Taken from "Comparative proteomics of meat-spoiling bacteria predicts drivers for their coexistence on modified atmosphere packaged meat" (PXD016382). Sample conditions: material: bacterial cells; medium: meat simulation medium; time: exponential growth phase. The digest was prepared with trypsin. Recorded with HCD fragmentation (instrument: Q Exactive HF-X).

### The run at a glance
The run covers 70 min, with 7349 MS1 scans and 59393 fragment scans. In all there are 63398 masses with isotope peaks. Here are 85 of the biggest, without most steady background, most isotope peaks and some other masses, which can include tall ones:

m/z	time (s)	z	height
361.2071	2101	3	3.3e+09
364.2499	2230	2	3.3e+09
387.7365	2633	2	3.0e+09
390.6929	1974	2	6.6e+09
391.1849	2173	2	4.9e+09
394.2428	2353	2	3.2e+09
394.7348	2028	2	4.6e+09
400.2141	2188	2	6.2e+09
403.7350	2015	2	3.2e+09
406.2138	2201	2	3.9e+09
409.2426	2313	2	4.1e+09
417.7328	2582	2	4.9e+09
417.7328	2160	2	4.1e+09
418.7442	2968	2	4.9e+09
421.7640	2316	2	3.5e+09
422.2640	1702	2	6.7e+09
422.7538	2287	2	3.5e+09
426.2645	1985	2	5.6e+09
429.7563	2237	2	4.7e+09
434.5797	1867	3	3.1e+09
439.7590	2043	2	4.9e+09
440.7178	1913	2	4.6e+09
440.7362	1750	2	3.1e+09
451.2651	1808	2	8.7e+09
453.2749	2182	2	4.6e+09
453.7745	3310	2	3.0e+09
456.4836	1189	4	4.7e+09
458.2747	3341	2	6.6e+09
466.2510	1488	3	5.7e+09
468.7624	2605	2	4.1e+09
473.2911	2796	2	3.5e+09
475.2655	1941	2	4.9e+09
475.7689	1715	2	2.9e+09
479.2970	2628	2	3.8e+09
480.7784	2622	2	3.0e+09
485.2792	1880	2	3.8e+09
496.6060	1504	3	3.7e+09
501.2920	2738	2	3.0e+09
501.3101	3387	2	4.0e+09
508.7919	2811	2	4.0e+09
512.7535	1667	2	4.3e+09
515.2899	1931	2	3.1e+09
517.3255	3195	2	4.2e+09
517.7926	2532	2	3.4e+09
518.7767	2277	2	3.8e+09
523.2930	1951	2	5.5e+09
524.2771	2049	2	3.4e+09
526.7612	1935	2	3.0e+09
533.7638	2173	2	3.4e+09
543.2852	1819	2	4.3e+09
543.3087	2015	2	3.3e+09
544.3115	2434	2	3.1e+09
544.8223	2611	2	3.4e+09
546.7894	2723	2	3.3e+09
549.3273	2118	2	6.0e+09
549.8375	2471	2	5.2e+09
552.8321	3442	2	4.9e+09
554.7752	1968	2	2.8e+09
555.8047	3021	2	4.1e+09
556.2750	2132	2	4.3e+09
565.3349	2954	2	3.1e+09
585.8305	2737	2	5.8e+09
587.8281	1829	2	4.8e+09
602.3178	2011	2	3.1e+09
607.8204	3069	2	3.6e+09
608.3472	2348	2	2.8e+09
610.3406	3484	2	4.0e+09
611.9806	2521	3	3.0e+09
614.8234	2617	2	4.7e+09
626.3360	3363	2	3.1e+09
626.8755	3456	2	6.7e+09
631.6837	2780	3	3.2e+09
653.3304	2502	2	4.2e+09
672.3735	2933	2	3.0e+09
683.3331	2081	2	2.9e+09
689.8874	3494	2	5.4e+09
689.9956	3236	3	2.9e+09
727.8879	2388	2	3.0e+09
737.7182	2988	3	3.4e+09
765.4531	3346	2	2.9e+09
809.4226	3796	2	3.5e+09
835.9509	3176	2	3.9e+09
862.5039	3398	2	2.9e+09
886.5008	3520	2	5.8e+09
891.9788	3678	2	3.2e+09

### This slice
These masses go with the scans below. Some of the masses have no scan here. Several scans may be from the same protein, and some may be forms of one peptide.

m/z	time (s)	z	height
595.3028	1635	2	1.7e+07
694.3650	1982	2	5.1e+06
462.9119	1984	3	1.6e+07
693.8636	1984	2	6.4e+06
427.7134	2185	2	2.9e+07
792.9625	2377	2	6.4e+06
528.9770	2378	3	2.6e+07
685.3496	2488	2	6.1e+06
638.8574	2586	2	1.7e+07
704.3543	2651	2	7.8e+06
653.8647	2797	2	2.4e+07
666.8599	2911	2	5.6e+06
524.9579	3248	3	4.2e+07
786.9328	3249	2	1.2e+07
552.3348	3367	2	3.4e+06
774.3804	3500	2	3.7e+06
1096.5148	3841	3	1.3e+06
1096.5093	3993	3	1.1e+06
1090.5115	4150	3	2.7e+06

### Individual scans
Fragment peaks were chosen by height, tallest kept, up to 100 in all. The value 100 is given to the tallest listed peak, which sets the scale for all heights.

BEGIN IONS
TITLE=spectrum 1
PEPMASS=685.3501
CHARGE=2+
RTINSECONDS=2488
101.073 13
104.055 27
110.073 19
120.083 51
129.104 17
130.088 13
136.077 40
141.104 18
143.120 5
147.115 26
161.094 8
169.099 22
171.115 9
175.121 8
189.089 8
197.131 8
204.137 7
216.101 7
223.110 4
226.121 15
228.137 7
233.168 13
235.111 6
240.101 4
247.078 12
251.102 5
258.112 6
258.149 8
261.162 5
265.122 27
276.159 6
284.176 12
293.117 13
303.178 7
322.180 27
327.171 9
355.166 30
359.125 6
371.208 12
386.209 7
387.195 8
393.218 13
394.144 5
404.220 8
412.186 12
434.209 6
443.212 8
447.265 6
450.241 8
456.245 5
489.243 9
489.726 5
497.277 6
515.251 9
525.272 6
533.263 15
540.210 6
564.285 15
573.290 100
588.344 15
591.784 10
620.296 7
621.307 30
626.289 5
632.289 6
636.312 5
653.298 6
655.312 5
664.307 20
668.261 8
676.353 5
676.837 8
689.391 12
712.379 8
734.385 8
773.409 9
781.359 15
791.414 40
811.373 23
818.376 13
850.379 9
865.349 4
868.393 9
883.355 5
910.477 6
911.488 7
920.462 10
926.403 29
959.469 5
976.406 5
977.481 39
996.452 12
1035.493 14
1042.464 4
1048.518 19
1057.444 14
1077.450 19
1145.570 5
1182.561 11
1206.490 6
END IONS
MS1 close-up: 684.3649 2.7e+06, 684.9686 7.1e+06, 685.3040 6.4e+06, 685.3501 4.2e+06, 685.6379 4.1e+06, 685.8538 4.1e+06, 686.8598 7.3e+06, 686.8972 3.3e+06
Candidate sequences:
1. (-17.03)-QLPAGEGISYSHK (0.99)
Protein: Alanine racemase (alr, A0A9Q3SXD0)
Marked peaks: 101.073 (imm(Q)); 110.073 (imm(H)); 129.104 (y1-H2O); 130.088 (y1-NH3); 136.077 (imm(Y)); 147.115 (y1); 197.131 (a2); 226.121 (int(PAG)); 240.101 (int(AGE-H2O)); 258.112 (int(AGE)); 258.149 (int(GIS)); 284.176 (y2); 322.180 (b3); 355.166 (int(PAGE)); 371.208 (y3); 387.195 (int(EGIS)); 393.218 (b4); 412.186 (int(PAGEG)); 450.241 (b5); 489.243 (y9++); 525.272 (int(PAGEGI)); 564.285 (y11-H2O++); 573.290 (y11++); 621.307 (y5); 636.312 (b7); 676.837 (parent-NH3++); 773.409 (y7-H2O); 791.414 (y7); 920.462 (y8); 959.469 (y9-H2O); 977.481 (y9); 1048.518 (y10); 1145.570 (y11)
Probable second peptide in the scan: IGETHDGASQMDFMEQEK, 3+, precursor 684.97. Ions: 171.115 (b2); 276.159 (y2); 404.220 (y3); 533.263 (y4); 653.298 (b6); 664.307 (y5); 781.359 (b8); 811.373 (y6); 868.393 (b9); 926.403 (y7); 996.452 (b10); 1057.444 (y8)

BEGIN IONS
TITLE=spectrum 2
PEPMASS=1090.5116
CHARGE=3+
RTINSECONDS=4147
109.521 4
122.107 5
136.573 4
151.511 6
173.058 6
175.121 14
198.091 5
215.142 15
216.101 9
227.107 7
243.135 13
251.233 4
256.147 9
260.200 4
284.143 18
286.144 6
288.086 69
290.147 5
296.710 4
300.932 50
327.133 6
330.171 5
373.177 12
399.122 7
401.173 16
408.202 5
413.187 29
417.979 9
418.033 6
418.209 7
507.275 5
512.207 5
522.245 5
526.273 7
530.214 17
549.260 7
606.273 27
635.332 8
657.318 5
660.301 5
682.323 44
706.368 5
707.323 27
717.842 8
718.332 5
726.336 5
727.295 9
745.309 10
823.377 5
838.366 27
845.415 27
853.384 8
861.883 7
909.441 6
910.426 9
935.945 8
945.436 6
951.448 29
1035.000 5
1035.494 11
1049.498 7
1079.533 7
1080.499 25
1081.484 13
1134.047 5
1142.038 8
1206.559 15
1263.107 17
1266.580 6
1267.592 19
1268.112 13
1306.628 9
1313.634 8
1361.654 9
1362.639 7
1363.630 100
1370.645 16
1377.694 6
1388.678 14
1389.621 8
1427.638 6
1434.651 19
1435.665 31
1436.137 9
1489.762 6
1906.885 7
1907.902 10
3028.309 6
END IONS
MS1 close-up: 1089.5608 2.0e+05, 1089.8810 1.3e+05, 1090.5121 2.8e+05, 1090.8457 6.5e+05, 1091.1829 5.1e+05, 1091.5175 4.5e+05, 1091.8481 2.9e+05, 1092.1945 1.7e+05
Candidate sequences:
1. DGDLENTLEDVAQHANLAPWEIMTGMQDR (0.99)
Protein: Alanine racemase (alr, A0A9Q3SXD0)
Marked peaks: 136.573 (y2-H2O++); 173.058 (b2); 175.121 (y1); 198.091 (int(NT-H2O)); 215.142 (int(TL)); 216.101 (int(NT)); 243.135 (int(LE)); 256.147 (int(PW-CO)); 284.143 (int(PW)); 286.144 (int(GDL)); 288.086 (b3); 290.147 (y2); 373.177 (a4); 401.173 (b4); 408.202 (int(AQHA)); 413.187 (int(PWE)); 418.209 (y3); 512.207 (b5-H2O); 526.273 (int(PWEI)); 530.214 (b5); 549.260 (y4); 606.273 (y5); 657.318 (int(PWEIM)); 682.323 (y11++); 707.323 (y6); 717.842 (y12++); 727.295 (b7-H2O); 745.309 (b7); 838.366 (y7); 853.384 (b16-NH3++); 861.883 (b16++); 909.441 (b17-H2O++); 945.436 (b18-NH3++); 951.448 (y8); 1035.000 (y18++); 1035.494 (y18++ isotope); 1080.499 (y9); 1142.038 (y20++); 1206.559 (y21++); 1263.107 (y22++); 1266.580 (y10); 1313.634 (y23++); 1361.654 (y24-H2O++); 1363.630 (y11); 1370.645 (y24++); 1434.651 (y12); 1435.665 (y12 isotope); 1906.885 (b18); 1907.902 (b18 isotope)

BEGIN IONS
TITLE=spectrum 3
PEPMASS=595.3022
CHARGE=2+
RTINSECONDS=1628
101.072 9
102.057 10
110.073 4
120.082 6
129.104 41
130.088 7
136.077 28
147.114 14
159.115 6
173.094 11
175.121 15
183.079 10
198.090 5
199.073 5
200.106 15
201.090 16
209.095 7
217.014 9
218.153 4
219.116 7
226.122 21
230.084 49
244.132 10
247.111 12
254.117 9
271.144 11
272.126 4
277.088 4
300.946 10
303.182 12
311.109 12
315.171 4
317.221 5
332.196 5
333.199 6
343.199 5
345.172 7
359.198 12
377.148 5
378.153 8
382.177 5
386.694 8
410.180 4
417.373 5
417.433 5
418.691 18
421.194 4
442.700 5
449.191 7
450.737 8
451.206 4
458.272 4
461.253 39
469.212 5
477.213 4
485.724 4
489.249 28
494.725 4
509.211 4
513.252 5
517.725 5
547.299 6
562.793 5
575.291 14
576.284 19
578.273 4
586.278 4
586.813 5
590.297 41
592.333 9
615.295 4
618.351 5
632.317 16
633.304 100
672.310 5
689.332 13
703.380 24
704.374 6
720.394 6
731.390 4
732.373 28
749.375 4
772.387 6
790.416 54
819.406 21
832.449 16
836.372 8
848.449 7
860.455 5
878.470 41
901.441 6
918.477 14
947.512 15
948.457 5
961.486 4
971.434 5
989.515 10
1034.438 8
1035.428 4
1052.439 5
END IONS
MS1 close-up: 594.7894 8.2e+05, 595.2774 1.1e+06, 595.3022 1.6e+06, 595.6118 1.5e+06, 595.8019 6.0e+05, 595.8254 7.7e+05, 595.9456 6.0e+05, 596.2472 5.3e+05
Candidate sequences:
1. EAAQSLTGEQR (0.99)
Protein: Alanine racemase (alr, A0A9Q3SXD0)
Marked peaks: 101.072 (imm(Q)); 102.057 (a1); 173.094 (a2); 175.121 (y1); 183.079 (b2-H2O); 201.090 (b2); 244.132 (a3); 254.117 (b3-H2O); 271.144 (int(AAQ)); 272.126 (b3); 303.182 (y2); 359.198 (int(SLTG)); 382.177 (b4-H2O); 450.737 (y8-H2O++); 469.212 (b5-H2O); 489.249 (y4); 590.297 (y5); 703.380 (y6); 790.416 (y7); 918.477 (y8); 989.515 (y9)

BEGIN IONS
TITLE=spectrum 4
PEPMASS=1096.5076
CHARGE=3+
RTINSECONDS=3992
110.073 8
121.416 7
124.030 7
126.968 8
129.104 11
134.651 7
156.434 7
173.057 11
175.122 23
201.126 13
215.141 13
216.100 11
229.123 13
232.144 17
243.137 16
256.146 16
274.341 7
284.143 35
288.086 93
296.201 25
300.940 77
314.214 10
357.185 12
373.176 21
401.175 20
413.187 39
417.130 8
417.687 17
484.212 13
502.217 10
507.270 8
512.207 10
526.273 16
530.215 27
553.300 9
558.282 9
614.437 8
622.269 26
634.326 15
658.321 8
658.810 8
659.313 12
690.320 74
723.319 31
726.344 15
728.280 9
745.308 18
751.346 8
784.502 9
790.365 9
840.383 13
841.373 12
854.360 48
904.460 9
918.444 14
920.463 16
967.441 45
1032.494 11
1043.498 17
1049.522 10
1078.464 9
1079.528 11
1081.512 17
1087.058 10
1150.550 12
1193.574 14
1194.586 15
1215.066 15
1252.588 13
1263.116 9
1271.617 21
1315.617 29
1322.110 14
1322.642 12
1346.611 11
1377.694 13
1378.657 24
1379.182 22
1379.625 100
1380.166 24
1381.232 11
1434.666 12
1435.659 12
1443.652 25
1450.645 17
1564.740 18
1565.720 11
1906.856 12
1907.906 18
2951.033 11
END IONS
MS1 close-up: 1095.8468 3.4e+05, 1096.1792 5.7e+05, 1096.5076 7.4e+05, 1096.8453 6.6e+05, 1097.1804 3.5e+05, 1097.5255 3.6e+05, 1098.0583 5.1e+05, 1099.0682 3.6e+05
Candidate sequences:
1. DGDLENTLEDVAQHAN(+0.98)LAPWEIMTGM(+15.99)QDR selected as M+1 (0.70)
2. DGDLENTLEDVAQ(+0.98)HANLAPWEIMTGM(+15.99)QDR selected as M+1 (0.20)
Protein: Alanine racemase (alr, A0A9Q3SXD0)
Marked peaks for the leading candidate: 110.073 (imm(H)); 173.057 (b2); 175.122 (y1); 201.126 (int(DL-CO)); 215.141 (int(TL)); 216.100 (int(NT)); 229.123 (int(DL)); 243.137 (int(LE)); 256.146 (int(PW-CO)); 284.143 (int(PW)); 288.086 (b3); 401.175 (y3-NH3); 413.187 (int(PWE)); 484.212 (y8++); 502.217 (a5); 512.207 (b5-H2O); 526.273 (int(PWEI)); 530.215 (b5); 622.269 (y5); 658.321 (y11-CH4SO++); 690.320 (y11++); 723.319 (y6); 728.280 (b7-NH3); 745.308 (b7); 790.365 (y7-CH4SO); 840.383 (b8-H2O); 841.373 (b8-NH3); 854.360 (y7); 967.441 (y8); 1032.494 (y9-CH4SO); 1043.498 (y18++); 1078.464 (y9-H2O); 1150.550 (y20++); 1215.066 (y21++); 1271.617 (y22++); 1315.617 (y11-CH4SO); 1322.110 (y23++); 1379.625 (y11); 1434.666 (y25-H2O++); 1443.652 (y25++); 1450.645 (y12); 1907.906 (b18)

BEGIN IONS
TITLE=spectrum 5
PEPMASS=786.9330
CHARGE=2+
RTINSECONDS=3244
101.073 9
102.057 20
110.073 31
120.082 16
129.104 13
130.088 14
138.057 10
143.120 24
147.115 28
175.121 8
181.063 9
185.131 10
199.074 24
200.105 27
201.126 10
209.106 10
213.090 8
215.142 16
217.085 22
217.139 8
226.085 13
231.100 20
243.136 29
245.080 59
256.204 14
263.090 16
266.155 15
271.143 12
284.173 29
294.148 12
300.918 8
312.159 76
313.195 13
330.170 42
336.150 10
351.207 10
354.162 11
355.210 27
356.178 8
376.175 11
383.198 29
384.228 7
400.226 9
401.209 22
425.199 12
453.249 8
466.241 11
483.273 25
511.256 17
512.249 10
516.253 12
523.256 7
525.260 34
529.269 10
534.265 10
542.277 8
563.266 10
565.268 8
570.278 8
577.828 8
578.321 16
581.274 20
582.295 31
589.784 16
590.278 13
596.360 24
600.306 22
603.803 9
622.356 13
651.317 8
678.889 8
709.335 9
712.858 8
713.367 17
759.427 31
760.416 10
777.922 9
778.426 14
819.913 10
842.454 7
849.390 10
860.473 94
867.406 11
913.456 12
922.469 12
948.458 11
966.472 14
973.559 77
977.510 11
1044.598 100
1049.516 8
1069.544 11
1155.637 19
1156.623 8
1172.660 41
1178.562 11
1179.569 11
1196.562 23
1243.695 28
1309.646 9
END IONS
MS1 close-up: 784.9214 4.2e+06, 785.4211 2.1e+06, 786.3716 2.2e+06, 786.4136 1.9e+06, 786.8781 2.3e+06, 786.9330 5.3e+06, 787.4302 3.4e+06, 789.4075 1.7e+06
Candidate sequences:
1. ESLAQAITYLQAHK (0.99)
Protein: Alanine racemase (alr, A0A9Q3SXD0)
Marked peaks: 101.073 (imm(Q)); 102.057 (a1); 110.073 (imm(H)); 129.104 (y1-H2O); 130.088 (y1-NH3); 147.115 (y1); 185.131 (int(LA)); 199.074 (b2-H2O); 200.105 (int(AQ)); 201.126 (int(SL)); 209.106 (int(AH)); 215.142 (int(IT)); 217.085 (b2); 271.143 (int(AQA)); 284.173 (y2); 312.159 (b3-H2O); 330.170 (b3); 355.210 (y3); 383.198 (b4-H2O); 384.228 (int(LAQA)); 400.226 (int(SLAQ)); 401.209 (b4); 483.273 (y4); 511.256 (b5-H2O); 529.269 (b5); 577.828 (y10-H2O++); 578.321 (y10-NH3++); 582.295 (b6-H2O); 596.360 (y5); 600.306 (b6); 622.356 (y11++); 678.889 (y12++); 759.427 (y6); 777.922 (parent-H2O++); 778.426 (parent-NH3++); 860.473 (y7); 973.559 (y8); 977.510 (b9); 1044.598 (y9); 1155.637 (y10-NH3); 1172.660 (y10); 1243.695 (y11)

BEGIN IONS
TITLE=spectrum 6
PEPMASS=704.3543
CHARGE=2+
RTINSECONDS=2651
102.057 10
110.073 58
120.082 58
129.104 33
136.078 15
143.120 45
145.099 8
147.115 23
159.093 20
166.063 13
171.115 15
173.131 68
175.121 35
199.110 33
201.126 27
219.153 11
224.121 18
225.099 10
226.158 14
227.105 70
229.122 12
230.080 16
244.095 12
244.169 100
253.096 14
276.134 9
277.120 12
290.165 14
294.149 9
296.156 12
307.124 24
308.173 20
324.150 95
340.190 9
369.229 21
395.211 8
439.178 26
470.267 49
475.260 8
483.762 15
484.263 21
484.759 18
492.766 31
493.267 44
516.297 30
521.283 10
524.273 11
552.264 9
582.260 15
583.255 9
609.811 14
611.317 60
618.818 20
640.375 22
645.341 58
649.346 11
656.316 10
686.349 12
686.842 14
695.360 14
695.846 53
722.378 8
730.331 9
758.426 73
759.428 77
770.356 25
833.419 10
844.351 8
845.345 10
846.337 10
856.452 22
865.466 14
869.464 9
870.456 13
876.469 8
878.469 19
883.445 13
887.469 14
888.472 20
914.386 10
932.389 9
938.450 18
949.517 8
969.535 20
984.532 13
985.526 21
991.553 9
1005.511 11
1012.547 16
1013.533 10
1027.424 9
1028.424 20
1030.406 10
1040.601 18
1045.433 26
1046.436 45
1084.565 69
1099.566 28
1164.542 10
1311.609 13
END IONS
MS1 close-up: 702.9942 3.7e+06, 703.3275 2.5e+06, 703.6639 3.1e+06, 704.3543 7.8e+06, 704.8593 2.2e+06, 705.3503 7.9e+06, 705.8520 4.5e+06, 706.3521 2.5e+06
Candidate sequences:
1. WHDITDGLPEPK (0.45)
2. WHDLTDGLPEPK (0.45)
Protein: Alanine racemase (alr, A0A9Q3SXD0)
Marked peaks for the leading candidate: 102.057 (imm(E)); 110.073 (imm(H)); 129.104 (y1-H2O); 147.115 (y1); 159.093 (imm(W)); 226.158 (y2-H2O); 244.169 (y2); 296.156 (a2); 324.150 (b2); 340.190 (int(LPE)); 439.178 (b3); 470.267 (y4); 552.264 (b4); 611.317 (y11++); 640.375 (y6); 695.846 (parent-NH3++); 856.452 (y8); 938.450 (b8); 969.535 (y9); 1084.565 (y10); 1164.542 (b10)

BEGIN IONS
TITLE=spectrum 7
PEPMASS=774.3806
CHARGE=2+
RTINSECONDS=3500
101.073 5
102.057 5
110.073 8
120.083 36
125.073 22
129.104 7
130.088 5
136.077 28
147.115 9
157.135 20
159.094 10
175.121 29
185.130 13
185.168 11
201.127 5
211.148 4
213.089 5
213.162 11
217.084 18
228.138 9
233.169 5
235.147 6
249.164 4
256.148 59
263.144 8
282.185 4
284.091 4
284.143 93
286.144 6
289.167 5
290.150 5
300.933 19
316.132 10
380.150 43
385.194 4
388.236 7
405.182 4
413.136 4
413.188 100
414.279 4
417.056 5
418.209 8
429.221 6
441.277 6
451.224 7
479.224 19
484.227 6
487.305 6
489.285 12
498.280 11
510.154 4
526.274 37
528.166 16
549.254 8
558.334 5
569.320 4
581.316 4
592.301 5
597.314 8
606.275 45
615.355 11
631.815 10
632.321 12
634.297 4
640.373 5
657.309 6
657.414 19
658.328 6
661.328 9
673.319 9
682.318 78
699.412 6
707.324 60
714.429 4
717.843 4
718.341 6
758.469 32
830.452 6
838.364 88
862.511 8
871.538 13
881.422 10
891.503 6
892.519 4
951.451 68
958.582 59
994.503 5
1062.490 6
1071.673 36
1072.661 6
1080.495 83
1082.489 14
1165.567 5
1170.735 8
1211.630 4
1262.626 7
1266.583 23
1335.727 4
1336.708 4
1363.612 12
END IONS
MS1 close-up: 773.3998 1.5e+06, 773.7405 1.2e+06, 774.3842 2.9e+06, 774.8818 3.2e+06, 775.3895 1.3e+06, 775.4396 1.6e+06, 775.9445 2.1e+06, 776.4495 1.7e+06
Compared with scan 2, this peptide measures about 1721.77 Da lighter. The peaks in common include that scan's y6, y7, y8, y9, y10, y11, y11++ and y12++.
Candidate sequences:
1. LAPWEIMTGMQDR (0.99)
Protein: Alanine racemase (alr, A0A9Q3SXD0)
Marked peaks: 101.073 (imm(Q)); 102.057 (imm(E)); 157.135 (a2); 159.094 (imm(W)); 175.121 (y1); 185.130 (b2); 282.185 (b3); 290.150 (y2); 413.188 (int(PWE)); 418.209 (y3); 429.221 (int(WEI)); 484.227 (int(APWE)); 526.274 (int(PWEI)); 549.254 (y4); 569.320 (a5); 597.314 (b5); 606.275 (y5); 673.319 (y11-H2O++); 682.318 (y11++); 707.324 (y6); 717.843 (y12++); 718.341 (y12++ isotope); 838.364 (y7); 951.451 (y8); 1062.490 (y9-H2O); 1080.495 (y9); 1266.583 (y10); 1363.612 (y11)

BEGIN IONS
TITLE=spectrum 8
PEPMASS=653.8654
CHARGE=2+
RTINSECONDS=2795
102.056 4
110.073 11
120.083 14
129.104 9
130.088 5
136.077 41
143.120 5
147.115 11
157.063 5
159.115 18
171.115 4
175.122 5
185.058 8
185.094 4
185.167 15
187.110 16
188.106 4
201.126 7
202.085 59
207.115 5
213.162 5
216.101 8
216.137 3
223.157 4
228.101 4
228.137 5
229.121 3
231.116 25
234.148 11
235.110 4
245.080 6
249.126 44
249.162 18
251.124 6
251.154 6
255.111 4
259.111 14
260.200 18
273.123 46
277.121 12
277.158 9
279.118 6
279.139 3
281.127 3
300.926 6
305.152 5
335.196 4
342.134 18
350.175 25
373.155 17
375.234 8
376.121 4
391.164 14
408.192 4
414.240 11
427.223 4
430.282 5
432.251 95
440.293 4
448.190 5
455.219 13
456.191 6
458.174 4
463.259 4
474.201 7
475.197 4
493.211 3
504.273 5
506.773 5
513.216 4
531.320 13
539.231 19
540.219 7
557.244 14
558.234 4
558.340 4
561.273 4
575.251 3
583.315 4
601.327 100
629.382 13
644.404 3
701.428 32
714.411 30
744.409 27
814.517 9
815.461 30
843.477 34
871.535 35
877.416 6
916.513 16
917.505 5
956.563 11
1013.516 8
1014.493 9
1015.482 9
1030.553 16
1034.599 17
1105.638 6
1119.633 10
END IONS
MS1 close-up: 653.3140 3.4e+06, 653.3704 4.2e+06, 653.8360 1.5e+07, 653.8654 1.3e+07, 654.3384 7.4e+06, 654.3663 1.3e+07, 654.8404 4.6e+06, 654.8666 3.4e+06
Candidate sequences:
1. SNAYGLGLVPTSK (0.99)
Protein: Alanine racemase (alr, A0A9Q3SXD0)
Marked peaks: 129.104 (y1-H2O); 130.088 (y1-NH3); 136.077 (imm(Y)); 143.120 (int(GL-CO)); 147.115 (y1); 171.115 (int(GL)); 185.058 (b2-NH3); 185.167 (int(LV-CO)); 202.085 (b2); 207.115 (int(AY-CO)); 213.162 (int(LV)); 216.137 (y2-H2O); 228.137 (int(GLG)); 234.148 (y2); 235.110 (int(AY)); 255.111 (b3-H2O); 273.123 (b3); 335.196 (y3); 414.240 (y4-H2O); 432.251 (y4); 475.197 (b5-H2O); 493.211 (b5); 531.320 (y5); 644.404 (y6); 701.428 (y7); 814.517 (y8); 871.535 (y9); 1034.599 (y10); 1105.638 (y11)
Probable second peptide in the scan: SVYIVDAQGVVR, 2+, precursor 653.37. Ions: 175.122 (y1); 187.110 (b2); 350.175 (b3); 430.282 (y4); 463.259 (b4); 558.340 (y5); 629.382 (y6); 744.409 (y7); 843.477 (y8); 956.563 (y9); 1119.633 (y10)

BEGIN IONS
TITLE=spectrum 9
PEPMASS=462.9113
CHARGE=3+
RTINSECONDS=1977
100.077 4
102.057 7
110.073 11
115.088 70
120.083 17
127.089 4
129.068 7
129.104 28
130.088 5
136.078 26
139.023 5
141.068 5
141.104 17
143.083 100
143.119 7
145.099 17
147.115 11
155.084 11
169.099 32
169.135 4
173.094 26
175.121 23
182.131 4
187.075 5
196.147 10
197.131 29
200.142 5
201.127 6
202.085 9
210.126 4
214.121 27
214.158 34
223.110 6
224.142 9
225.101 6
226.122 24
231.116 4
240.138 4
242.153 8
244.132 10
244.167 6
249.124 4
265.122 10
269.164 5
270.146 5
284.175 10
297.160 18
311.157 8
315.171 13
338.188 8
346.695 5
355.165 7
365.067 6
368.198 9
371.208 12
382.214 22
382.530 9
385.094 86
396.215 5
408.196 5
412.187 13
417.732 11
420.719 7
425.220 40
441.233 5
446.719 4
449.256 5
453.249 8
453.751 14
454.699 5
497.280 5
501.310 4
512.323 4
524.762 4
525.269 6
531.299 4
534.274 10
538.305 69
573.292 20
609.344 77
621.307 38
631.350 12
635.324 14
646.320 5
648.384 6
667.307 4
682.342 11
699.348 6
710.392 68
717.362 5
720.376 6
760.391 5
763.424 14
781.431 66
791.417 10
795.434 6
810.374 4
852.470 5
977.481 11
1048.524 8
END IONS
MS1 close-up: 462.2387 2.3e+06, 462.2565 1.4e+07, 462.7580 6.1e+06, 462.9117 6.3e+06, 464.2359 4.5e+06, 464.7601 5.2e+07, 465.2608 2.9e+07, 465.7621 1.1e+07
Against scan 1, the neutral mass is about 17.03 Da heavier. Recurring here: scan 1's y1, y2, y3, y5, y7, y9, y10 and y11++.
Candidate sequences:
1. QLPAGEGISYSHK (0.99)
Protein: Alanine racemase (alr, A0A9Q3SXD0)
Marked peaks: 102.057 (imm(E)); 110.073 (imm(H)); 129.104 (y1-H2O); 130.088 (y1-NH3); 136.078 (imm(Y)); 147.115 (y1); 214.158 (a2); 224.142 (b2-H2O); 242.153 (b2); 284.175 (y2); 311.157 (y5++); 371.208 (y3); 382.530 (y11+++); 396.215 (y7++); 449.256 (b5-H2O); 524.762 (y10++); 534.274 (y4); 573.292 (y11++); 621.307 (y5); 635.324 (b7-H2O); 717.362 (y6-NH3); 791.417 (y7); 977.481 (y9); 1048.524 (y10)

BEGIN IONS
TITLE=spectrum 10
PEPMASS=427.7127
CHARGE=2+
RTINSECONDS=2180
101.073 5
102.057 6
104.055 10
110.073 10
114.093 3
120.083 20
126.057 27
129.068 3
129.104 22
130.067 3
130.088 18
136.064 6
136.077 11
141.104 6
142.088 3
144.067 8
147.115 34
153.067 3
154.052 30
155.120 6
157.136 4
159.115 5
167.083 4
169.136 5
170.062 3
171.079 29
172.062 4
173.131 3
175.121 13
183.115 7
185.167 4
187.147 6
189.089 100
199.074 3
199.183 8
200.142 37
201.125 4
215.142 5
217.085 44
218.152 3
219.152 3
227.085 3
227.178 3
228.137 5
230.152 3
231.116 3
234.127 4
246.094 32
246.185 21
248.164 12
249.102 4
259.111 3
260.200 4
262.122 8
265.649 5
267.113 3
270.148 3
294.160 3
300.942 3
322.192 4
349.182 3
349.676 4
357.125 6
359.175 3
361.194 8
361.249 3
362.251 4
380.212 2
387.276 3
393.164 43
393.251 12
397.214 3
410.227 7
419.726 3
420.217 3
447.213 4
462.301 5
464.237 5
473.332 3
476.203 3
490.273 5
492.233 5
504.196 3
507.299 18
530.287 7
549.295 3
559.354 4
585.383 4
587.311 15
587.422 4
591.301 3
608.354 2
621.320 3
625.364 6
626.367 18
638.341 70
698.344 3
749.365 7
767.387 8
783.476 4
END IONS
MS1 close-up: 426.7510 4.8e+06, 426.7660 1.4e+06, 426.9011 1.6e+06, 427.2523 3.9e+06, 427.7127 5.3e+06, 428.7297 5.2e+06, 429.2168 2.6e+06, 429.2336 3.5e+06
Candidate sequences:
1. SEMNFVK (0.99)
Protein: Alanine racemase (alr, A0A9Q3SXD0)
Marked peaks: 102.057 (imm(E)); 104.055 (imm(M)); 120.083 (imm(F)); 129.104 (y1-H2O); 130.088 (y1-NH3); 147.115 (y1); 189.089 (a2); 199.074 (b2-H2O); 217.085 (b2); 246.185 (y2); 361.194 (int(NFV)); 393.164 (int(MNF)); 393.251 (y3); 490.273 (y4-NH3); 492.233 (int(MNFV)); 507.299 (y4); 621.320 (y5-NH3); 638.341 (y5); 767.387 (y6)

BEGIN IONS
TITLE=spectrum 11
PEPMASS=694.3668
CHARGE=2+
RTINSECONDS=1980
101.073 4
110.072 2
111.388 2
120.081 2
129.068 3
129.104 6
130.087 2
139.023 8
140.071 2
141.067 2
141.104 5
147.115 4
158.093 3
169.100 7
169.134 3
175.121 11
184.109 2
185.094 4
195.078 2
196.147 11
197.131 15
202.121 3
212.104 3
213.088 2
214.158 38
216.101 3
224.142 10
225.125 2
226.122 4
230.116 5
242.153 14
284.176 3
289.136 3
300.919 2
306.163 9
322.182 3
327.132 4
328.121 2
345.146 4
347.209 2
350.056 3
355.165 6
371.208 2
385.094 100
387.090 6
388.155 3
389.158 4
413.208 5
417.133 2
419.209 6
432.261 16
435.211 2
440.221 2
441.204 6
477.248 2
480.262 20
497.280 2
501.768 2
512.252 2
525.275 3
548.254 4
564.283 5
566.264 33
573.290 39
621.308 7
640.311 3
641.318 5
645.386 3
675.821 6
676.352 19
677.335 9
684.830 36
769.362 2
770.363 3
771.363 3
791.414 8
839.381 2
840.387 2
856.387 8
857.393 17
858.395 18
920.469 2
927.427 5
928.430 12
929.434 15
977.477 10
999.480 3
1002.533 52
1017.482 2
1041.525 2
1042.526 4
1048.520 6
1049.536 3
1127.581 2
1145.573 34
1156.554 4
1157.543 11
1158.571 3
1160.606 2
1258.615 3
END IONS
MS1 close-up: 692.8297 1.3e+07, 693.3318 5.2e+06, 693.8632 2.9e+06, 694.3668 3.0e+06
Candidate sequences:
1. QLPAGEGISYSHK selected as M+1 (0.99)
Protein: Alanine racemase (alr, A0A9Q3SXD0)
Marked peaks: 101.073 (a1); 110.072 (imm(H)); 129.104 (y1-H2O); 130.087 (y1-NH3); 147.115 (y1); 214.158 (a2); 224.142 (b2-H2O); 225.125 (b2-NH3); 226.122 (int(PAG)); 242.153 (b2); 284.176 (y2); 322.182 (b3-NH3); 355.165 (int(PAGE)); 371.208 (y3); 525.275 (int(PAGEGI)); 564.283 (y11-H2O++); 573.290 (y11++); 621.308 (y5); 791.414 (y7); 977.477 (y9); 1048.520 (y10); 1145.573 (y11)

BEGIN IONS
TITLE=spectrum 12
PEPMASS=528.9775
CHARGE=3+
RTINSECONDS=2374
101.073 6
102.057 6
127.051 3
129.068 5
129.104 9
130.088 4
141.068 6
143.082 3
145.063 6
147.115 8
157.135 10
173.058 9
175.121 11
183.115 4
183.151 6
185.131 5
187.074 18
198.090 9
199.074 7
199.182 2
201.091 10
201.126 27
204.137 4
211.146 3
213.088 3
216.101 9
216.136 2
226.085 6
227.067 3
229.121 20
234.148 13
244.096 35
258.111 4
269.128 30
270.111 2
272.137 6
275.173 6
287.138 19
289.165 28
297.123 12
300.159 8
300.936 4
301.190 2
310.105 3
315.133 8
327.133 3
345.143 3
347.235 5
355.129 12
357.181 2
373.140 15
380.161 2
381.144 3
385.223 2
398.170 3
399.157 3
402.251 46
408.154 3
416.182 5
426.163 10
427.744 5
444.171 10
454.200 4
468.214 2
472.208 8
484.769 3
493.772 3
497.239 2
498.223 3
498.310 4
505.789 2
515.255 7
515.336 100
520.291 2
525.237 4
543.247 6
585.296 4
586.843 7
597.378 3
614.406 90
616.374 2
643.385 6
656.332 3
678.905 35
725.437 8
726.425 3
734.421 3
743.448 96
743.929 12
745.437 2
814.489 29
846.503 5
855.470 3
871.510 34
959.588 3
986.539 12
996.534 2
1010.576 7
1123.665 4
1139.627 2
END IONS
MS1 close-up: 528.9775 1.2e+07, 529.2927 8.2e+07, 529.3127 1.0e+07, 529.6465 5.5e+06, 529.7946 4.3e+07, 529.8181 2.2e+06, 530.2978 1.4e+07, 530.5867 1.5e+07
Candidate sequences:
1. VEAITRPTQIEISK (0.90)
Protein: Alanine racemase (alr, A0A9Q3SXD0)
Marked peaks: 101.073 (imm(Q)); 102.057 (imm(E)); 129.104 (y1-H2O); 130.088 (y1-NH3); 147.115 (y1); 201.126 (a2); 216.136 (y2-H2O); 229.121 (b2); 234.148 (y2); 300.159 (b3); 347.235 (y3); 586.843 (y10++); 643.385 (y11++); 678.905 (y12++); 734.421 (y13-H2O++)

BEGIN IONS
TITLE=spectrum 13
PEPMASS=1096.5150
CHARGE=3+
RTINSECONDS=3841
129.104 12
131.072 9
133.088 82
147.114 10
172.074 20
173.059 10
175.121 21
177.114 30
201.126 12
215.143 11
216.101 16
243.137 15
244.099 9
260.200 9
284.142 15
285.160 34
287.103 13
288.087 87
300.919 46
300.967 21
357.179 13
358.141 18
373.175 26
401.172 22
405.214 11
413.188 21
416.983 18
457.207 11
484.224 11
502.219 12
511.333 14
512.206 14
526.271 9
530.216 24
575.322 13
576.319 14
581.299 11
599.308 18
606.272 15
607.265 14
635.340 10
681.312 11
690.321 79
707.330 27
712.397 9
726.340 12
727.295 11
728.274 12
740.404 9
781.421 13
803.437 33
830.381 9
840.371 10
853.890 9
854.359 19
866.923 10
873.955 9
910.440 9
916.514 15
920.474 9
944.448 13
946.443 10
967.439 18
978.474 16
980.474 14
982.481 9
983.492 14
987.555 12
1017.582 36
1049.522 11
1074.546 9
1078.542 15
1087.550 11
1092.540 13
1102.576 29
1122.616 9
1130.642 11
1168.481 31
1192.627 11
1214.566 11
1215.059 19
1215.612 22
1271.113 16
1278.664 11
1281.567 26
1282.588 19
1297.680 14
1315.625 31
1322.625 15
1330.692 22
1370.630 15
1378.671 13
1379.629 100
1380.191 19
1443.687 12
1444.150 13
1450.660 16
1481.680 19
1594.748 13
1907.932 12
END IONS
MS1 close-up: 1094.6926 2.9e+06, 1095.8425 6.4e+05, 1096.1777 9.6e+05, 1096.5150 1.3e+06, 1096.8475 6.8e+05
Candidate sequences:
1. DGDLENTLEDVAQHANLAPWEIM(+15.99)TGMQDR selected as M+2 (0.90)
Protein: Alanine racemase (alr, A0A9Q3SXD0)
Marked peaks: 173.059 (b2); 175.121 (y1); 288.087 (b3); 357.179 (int(LEN)); 373.175 (a4); 401.172 (b4); 413.188 (int(PWE)); 484.224 (y8++); 502.219 (a5); 512.206 (b5-H2O); 526.271 (int(PWEI)); 530.216 (b5); 606.272 (y5); 681.312 (y11-H2O++); 690.321 (y11++); 707.330 (y6); 727.295 (b7-H2O); 728.274 (b7-NH3); 830.381 (y14-H2O++); 840.371 (b8-H2O); 854.359 (y7); 967.439 (y8); 1092.540 (y19++); 1214.566 (y21++); 1215.059 (y21++ isotope); 1271.113 (y22++); 1282.588 (y10); 1315.625 (y11-CH4SO); 1378.671 (y24++); 1379.629 (y11); 1450.660 (y12)

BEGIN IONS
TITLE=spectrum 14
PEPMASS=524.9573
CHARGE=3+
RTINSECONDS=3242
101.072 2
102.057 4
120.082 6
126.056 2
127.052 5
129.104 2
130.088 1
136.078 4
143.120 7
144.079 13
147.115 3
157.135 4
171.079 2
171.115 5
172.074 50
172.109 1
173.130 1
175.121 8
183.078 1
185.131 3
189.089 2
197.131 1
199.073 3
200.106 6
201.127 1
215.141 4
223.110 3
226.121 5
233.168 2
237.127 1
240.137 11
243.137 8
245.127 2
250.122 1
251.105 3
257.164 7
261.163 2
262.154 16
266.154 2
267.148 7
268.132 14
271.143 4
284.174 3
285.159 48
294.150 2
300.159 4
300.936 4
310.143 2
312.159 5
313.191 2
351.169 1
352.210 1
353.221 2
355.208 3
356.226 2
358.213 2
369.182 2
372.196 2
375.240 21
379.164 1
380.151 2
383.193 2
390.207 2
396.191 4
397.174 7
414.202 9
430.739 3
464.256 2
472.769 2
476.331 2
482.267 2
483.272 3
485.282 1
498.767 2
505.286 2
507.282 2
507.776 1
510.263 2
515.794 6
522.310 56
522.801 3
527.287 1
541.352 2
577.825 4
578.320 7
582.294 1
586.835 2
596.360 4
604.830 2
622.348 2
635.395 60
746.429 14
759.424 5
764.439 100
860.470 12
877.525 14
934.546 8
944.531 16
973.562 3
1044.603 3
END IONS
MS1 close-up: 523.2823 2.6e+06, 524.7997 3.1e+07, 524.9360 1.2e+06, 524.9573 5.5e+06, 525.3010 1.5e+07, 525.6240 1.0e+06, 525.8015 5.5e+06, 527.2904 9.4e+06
Same neutral mass as scan 5, at another charge and at about the same time. Recurring here: that scan's y3, y4, y5, y6, y7, y8, y9 and y11++.
Candidate sequences:
1. ESLAQAITYLQAHK (0.90)
Protein: Alanine racemase (alr, A0A9Q3SXD0)
Marked peaks: 101.072 (imm(Q)); 102.057 (a1); 129.104 (y1-H2O); 130.088 (y1-NH3); 136.078 (imm(Y)); 147.115 (y1); 189.089 (a2); 199.073 (b2-H2O); 267.148 (y2-NH3); 284.174 (y2); 312.159 (b3-H2O); 355.208 (y3); 383.193 (b4-H2O); 430.739 (y7++); 483.272 (y4); 522.801 (y9++); 577.825 (y10-H2O++); 578.320 (y10-NH3++); 582.294 (b6-H2O); 586.835 (y10++); 596.360 (y5); 622.348 (y11++); 759.424 (y6); 860.470 (y7); 973.562 (y8); 1044.603 (y9)
Probable second peptide in the scan: NGLELFISR, 2+, precursor 524.80. Ions: 172.074 (b2); 175.121 (y1); 262.154 (y2); 285.159 (b3); 375.240 (y3); 414.202 (b4); 522.310 (y4); 527.287 (b5); 635.395 (y5); 764.439 (y6); 877.525 (y7); 934.546 (y8)

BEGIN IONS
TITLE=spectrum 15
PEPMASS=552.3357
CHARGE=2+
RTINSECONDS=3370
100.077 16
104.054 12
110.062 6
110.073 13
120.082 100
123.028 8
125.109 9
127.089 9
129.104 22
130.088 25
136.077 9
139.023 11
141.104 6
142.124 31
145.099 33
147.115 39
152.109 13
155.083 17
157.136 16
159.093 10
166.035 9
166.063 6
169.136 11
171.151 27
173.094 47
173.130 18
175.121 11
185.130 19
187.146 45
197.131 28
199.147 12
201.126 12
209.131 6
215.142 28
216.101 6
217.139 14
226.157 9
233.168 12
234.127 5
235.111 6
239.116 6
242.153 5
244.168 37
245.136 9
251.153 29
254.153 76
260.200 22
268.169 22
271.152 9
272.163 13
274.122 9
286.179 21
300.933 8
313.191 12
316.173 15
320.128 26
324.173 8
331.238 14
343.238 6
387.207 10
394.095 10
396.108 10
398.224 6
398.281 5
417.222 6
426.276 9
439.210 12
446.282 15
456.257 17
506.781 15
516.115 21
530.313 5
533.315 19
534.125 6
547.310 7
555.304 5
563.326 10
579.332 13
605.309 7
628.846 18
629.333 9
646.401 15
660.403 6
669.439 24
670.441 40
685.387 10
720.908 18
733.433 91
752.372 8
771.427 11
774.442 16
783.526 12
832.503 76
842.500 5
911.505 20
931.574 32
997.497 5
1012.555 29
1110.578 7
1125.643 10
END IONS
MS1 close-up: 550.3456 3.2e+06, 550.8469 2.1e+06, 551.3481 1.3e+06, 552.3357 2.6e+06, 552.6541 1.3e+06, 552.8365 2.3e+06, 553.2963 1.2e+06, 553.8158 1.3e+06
Candidate sequences:
1. ATVVSLSWLK (0.99)
Protein: Alanine racemase (alr, A0A9Q3SXD0)
Marked peaks: 129.104 (y1-H2O); 130.088 (y1-NH3); 145.099 (a2); 147.115 (y1); 155.083 (b2-H2O); 159.093 (imm(W)); 173.094 (b2); 244.168 (a3); 254.153 (b3-H2O); 260.200 (y2); 268.169 (int(VVS-H2O)); 272.163 (b3); 286.179 (int(VVS)); 387.207 (int(LSW)); 446.282 (y3); 533.315 (y4); 646.401 (y5); 733.433 (y6); 832.503 (y7); 931.574 (y8)

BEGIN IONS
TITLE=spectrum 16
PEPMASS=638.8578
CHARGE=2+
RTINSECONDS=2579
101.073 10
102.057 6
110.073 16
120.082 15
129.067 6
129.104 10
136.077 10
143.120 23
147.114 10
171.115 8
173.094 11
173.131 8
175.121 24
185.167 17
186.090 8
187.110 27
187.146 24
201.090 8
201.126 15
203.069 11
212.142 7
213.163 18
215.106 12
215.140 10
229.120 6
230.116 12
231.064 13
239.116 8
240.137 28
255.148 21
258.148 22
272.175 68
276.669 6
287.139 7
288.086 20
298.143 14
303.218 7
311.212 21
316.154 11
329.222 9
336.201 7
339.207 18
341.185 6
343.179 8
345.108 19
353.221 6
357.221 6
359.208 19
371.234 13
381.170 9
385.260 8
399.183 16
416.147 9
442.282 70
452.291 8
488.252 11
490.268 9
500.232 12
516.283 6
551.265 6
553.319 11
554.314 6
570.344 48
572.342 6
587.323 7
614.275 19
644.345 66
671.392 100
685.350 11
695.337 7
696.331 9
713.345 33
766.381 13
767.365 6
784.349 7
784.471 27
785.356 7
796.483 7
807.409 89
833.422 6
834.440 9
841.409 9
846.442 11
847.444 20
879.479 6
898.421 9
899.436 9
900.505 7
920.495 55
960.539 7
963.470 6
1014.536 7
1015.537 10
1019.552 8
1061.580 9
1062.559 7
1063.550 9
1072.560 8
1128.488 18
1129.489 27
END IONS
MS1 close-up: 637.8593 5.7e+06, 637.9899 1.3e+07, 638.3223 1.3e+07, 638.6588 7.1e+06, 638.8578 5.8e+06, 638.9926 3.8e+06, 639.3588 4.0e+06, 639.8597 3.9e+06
Candidate sequences:
1. VGTVLYGVEPSR (0.98)
Protein: Alanine racemase (alr, A0A9Q3SXD0)
Marked peaks: 102.057 (imm(E)); 129.104 (a2); 136.077 (imm(Y)); 175.121 (y1); 240.137 (b3-H2O); 258.148 (b3); 329.222 (a4); 339.207 (b4-H2O); 357.221 (b4); 359.208 (y3); 371.234 (int(GTVL)); 452.291 (b5-H2O); 488.252 (y4); 587.323 (y5); 644.345 (y6); 807.409 (y7); 920.495 (y8)

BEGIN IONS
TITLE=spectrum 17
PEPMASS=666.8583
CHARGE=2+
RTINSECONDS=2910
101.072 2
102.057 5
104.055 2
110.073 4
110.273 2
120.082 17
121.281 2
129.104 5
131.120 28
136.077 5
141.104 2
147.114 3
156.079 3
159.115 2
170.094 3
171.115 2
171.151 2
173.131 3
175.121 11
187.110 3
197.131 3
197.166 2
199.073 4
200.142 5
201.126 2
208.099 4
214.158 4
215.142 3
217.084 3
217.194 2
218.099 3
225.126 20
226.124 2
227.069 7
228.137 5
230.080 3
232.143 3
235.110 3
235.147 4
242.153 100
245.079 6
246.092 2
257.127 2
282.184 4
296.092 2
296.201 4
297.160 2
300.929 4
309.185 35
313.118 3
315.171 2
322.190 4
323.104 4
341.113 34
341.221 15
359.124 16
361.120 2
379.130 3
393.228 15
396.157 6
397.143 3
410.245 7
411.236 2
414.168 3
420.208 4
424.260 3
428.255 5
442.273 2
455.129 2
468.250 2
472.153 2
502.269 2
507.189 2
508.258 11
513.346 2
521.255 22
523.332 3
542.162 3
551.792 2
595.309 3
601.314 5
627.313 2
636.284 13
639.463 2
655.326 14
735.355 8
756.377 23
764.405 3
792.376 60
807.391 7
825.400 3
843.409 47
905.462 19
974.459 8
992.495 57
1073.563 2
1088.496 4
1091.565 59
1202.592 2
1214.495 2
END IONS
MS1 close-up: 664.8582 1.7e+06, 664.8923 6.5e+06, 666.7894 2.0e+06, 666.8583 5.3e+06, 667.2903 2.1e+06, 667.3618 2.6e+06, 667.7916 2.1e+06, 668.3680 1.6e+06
Candidate sequences:
1. LQVSLGVDTGMGR (0.99)
Protein: Alanine racemase (alr, A0A9Q3SXD0)
Marked peaks: 101.072 (imm(Q)); 104.055 (imm(M)); 159.115 (int(VS-CO)); 171.115 (int(LG)); 173.131 (int(SL-CO)); 175.121 (y1); 187.110 (int(VS)); 199.073 (int(DT-H2O)); 200.142 (int(QV-CO)); 201.126 (int(SL)); 214.158 (a2); 217.084 (int(DT)); 225.126 (b2-NH3); 228.137 (int(QV)); 232.143 (y2); 242.153 (b2); 246.092 (int(GMG)); 297.160 (int(QVS-H2O)); 315.171 (int(QVS)); 341.221 (b3); 410.245 (b4-H2O); 420.208 (y4); 428.255 (b4); 521.255 (y5); 523.332 (b5-H2O); 601.314 (y12-H2O++); 636.284 (y6); 735.355 (y7); 792.376 (y8); 905.462 (y9); 992.495 (y10); 1073.563 (y11-H2O); 1091.565 (y11); 1202.592 (y12-NH3)

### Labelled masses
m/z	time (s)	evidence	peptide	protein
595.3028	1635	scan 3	EAAQSLTGEQR	alr
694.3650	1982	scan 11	QLPAGEGISYSHK selected as M+1	alr
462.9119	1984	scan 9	QLPAGEGISYSHK	alr
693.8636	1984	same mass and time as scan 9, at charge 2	QLPAGEGISYSHK	alr
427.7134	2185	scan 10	SEMNFVK	alr
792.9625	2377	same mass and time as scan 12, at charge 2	VEAITRPTQIEISK	alr
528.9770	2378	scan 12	VEAITRPTQIEISK	alr
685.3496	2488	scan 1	(-17.03)-QLPAGEGISYSHK	alr
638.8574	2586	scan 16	VGTVLYGVEPSR	alr
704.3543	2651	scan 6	WHDITDGLPEPK (I or L uncertain)	alr
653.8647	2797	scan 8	SNAYGLGLVPTSK	alr
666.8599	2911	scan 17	LQVSLGVDTGMGR	alr
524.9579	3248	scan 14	ESLAQAITYLQAHK	alr
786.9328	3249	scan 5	ESLAQAITYLQAHK	alr
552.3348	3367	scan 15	ATVVSLSWLK	alr
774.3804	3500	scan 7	LAPWEIMTGMQDR	alr
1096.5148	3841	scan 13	DGDLENTLEDVAQHANLAPWEIM(+15.99)TGMQDR selected as M+2	alr
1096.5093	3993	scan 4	DGDLENTLEDVAQHAN(+0.98)LAPWEIMTGM(+15.99)QDR selected as M+1 (uncertain)	alr
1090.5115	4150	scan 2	DGDLENTLEDVAQHANLAPWEIMTGMQDR	alr

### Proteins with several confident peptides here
- Scans 1, 2, 3, 4, 5, 6, 7, 8, 9, 10, 11, 12, 13, 14, 15, 16 and 17: 12 peptides of Alanine racemase (alr, A0A9Q3SXD0). These scans cover residues 2-15, 40-52, 103-136, 143-156, 186-197, 221-232, 249-268 and 335-363 of its 370 residues.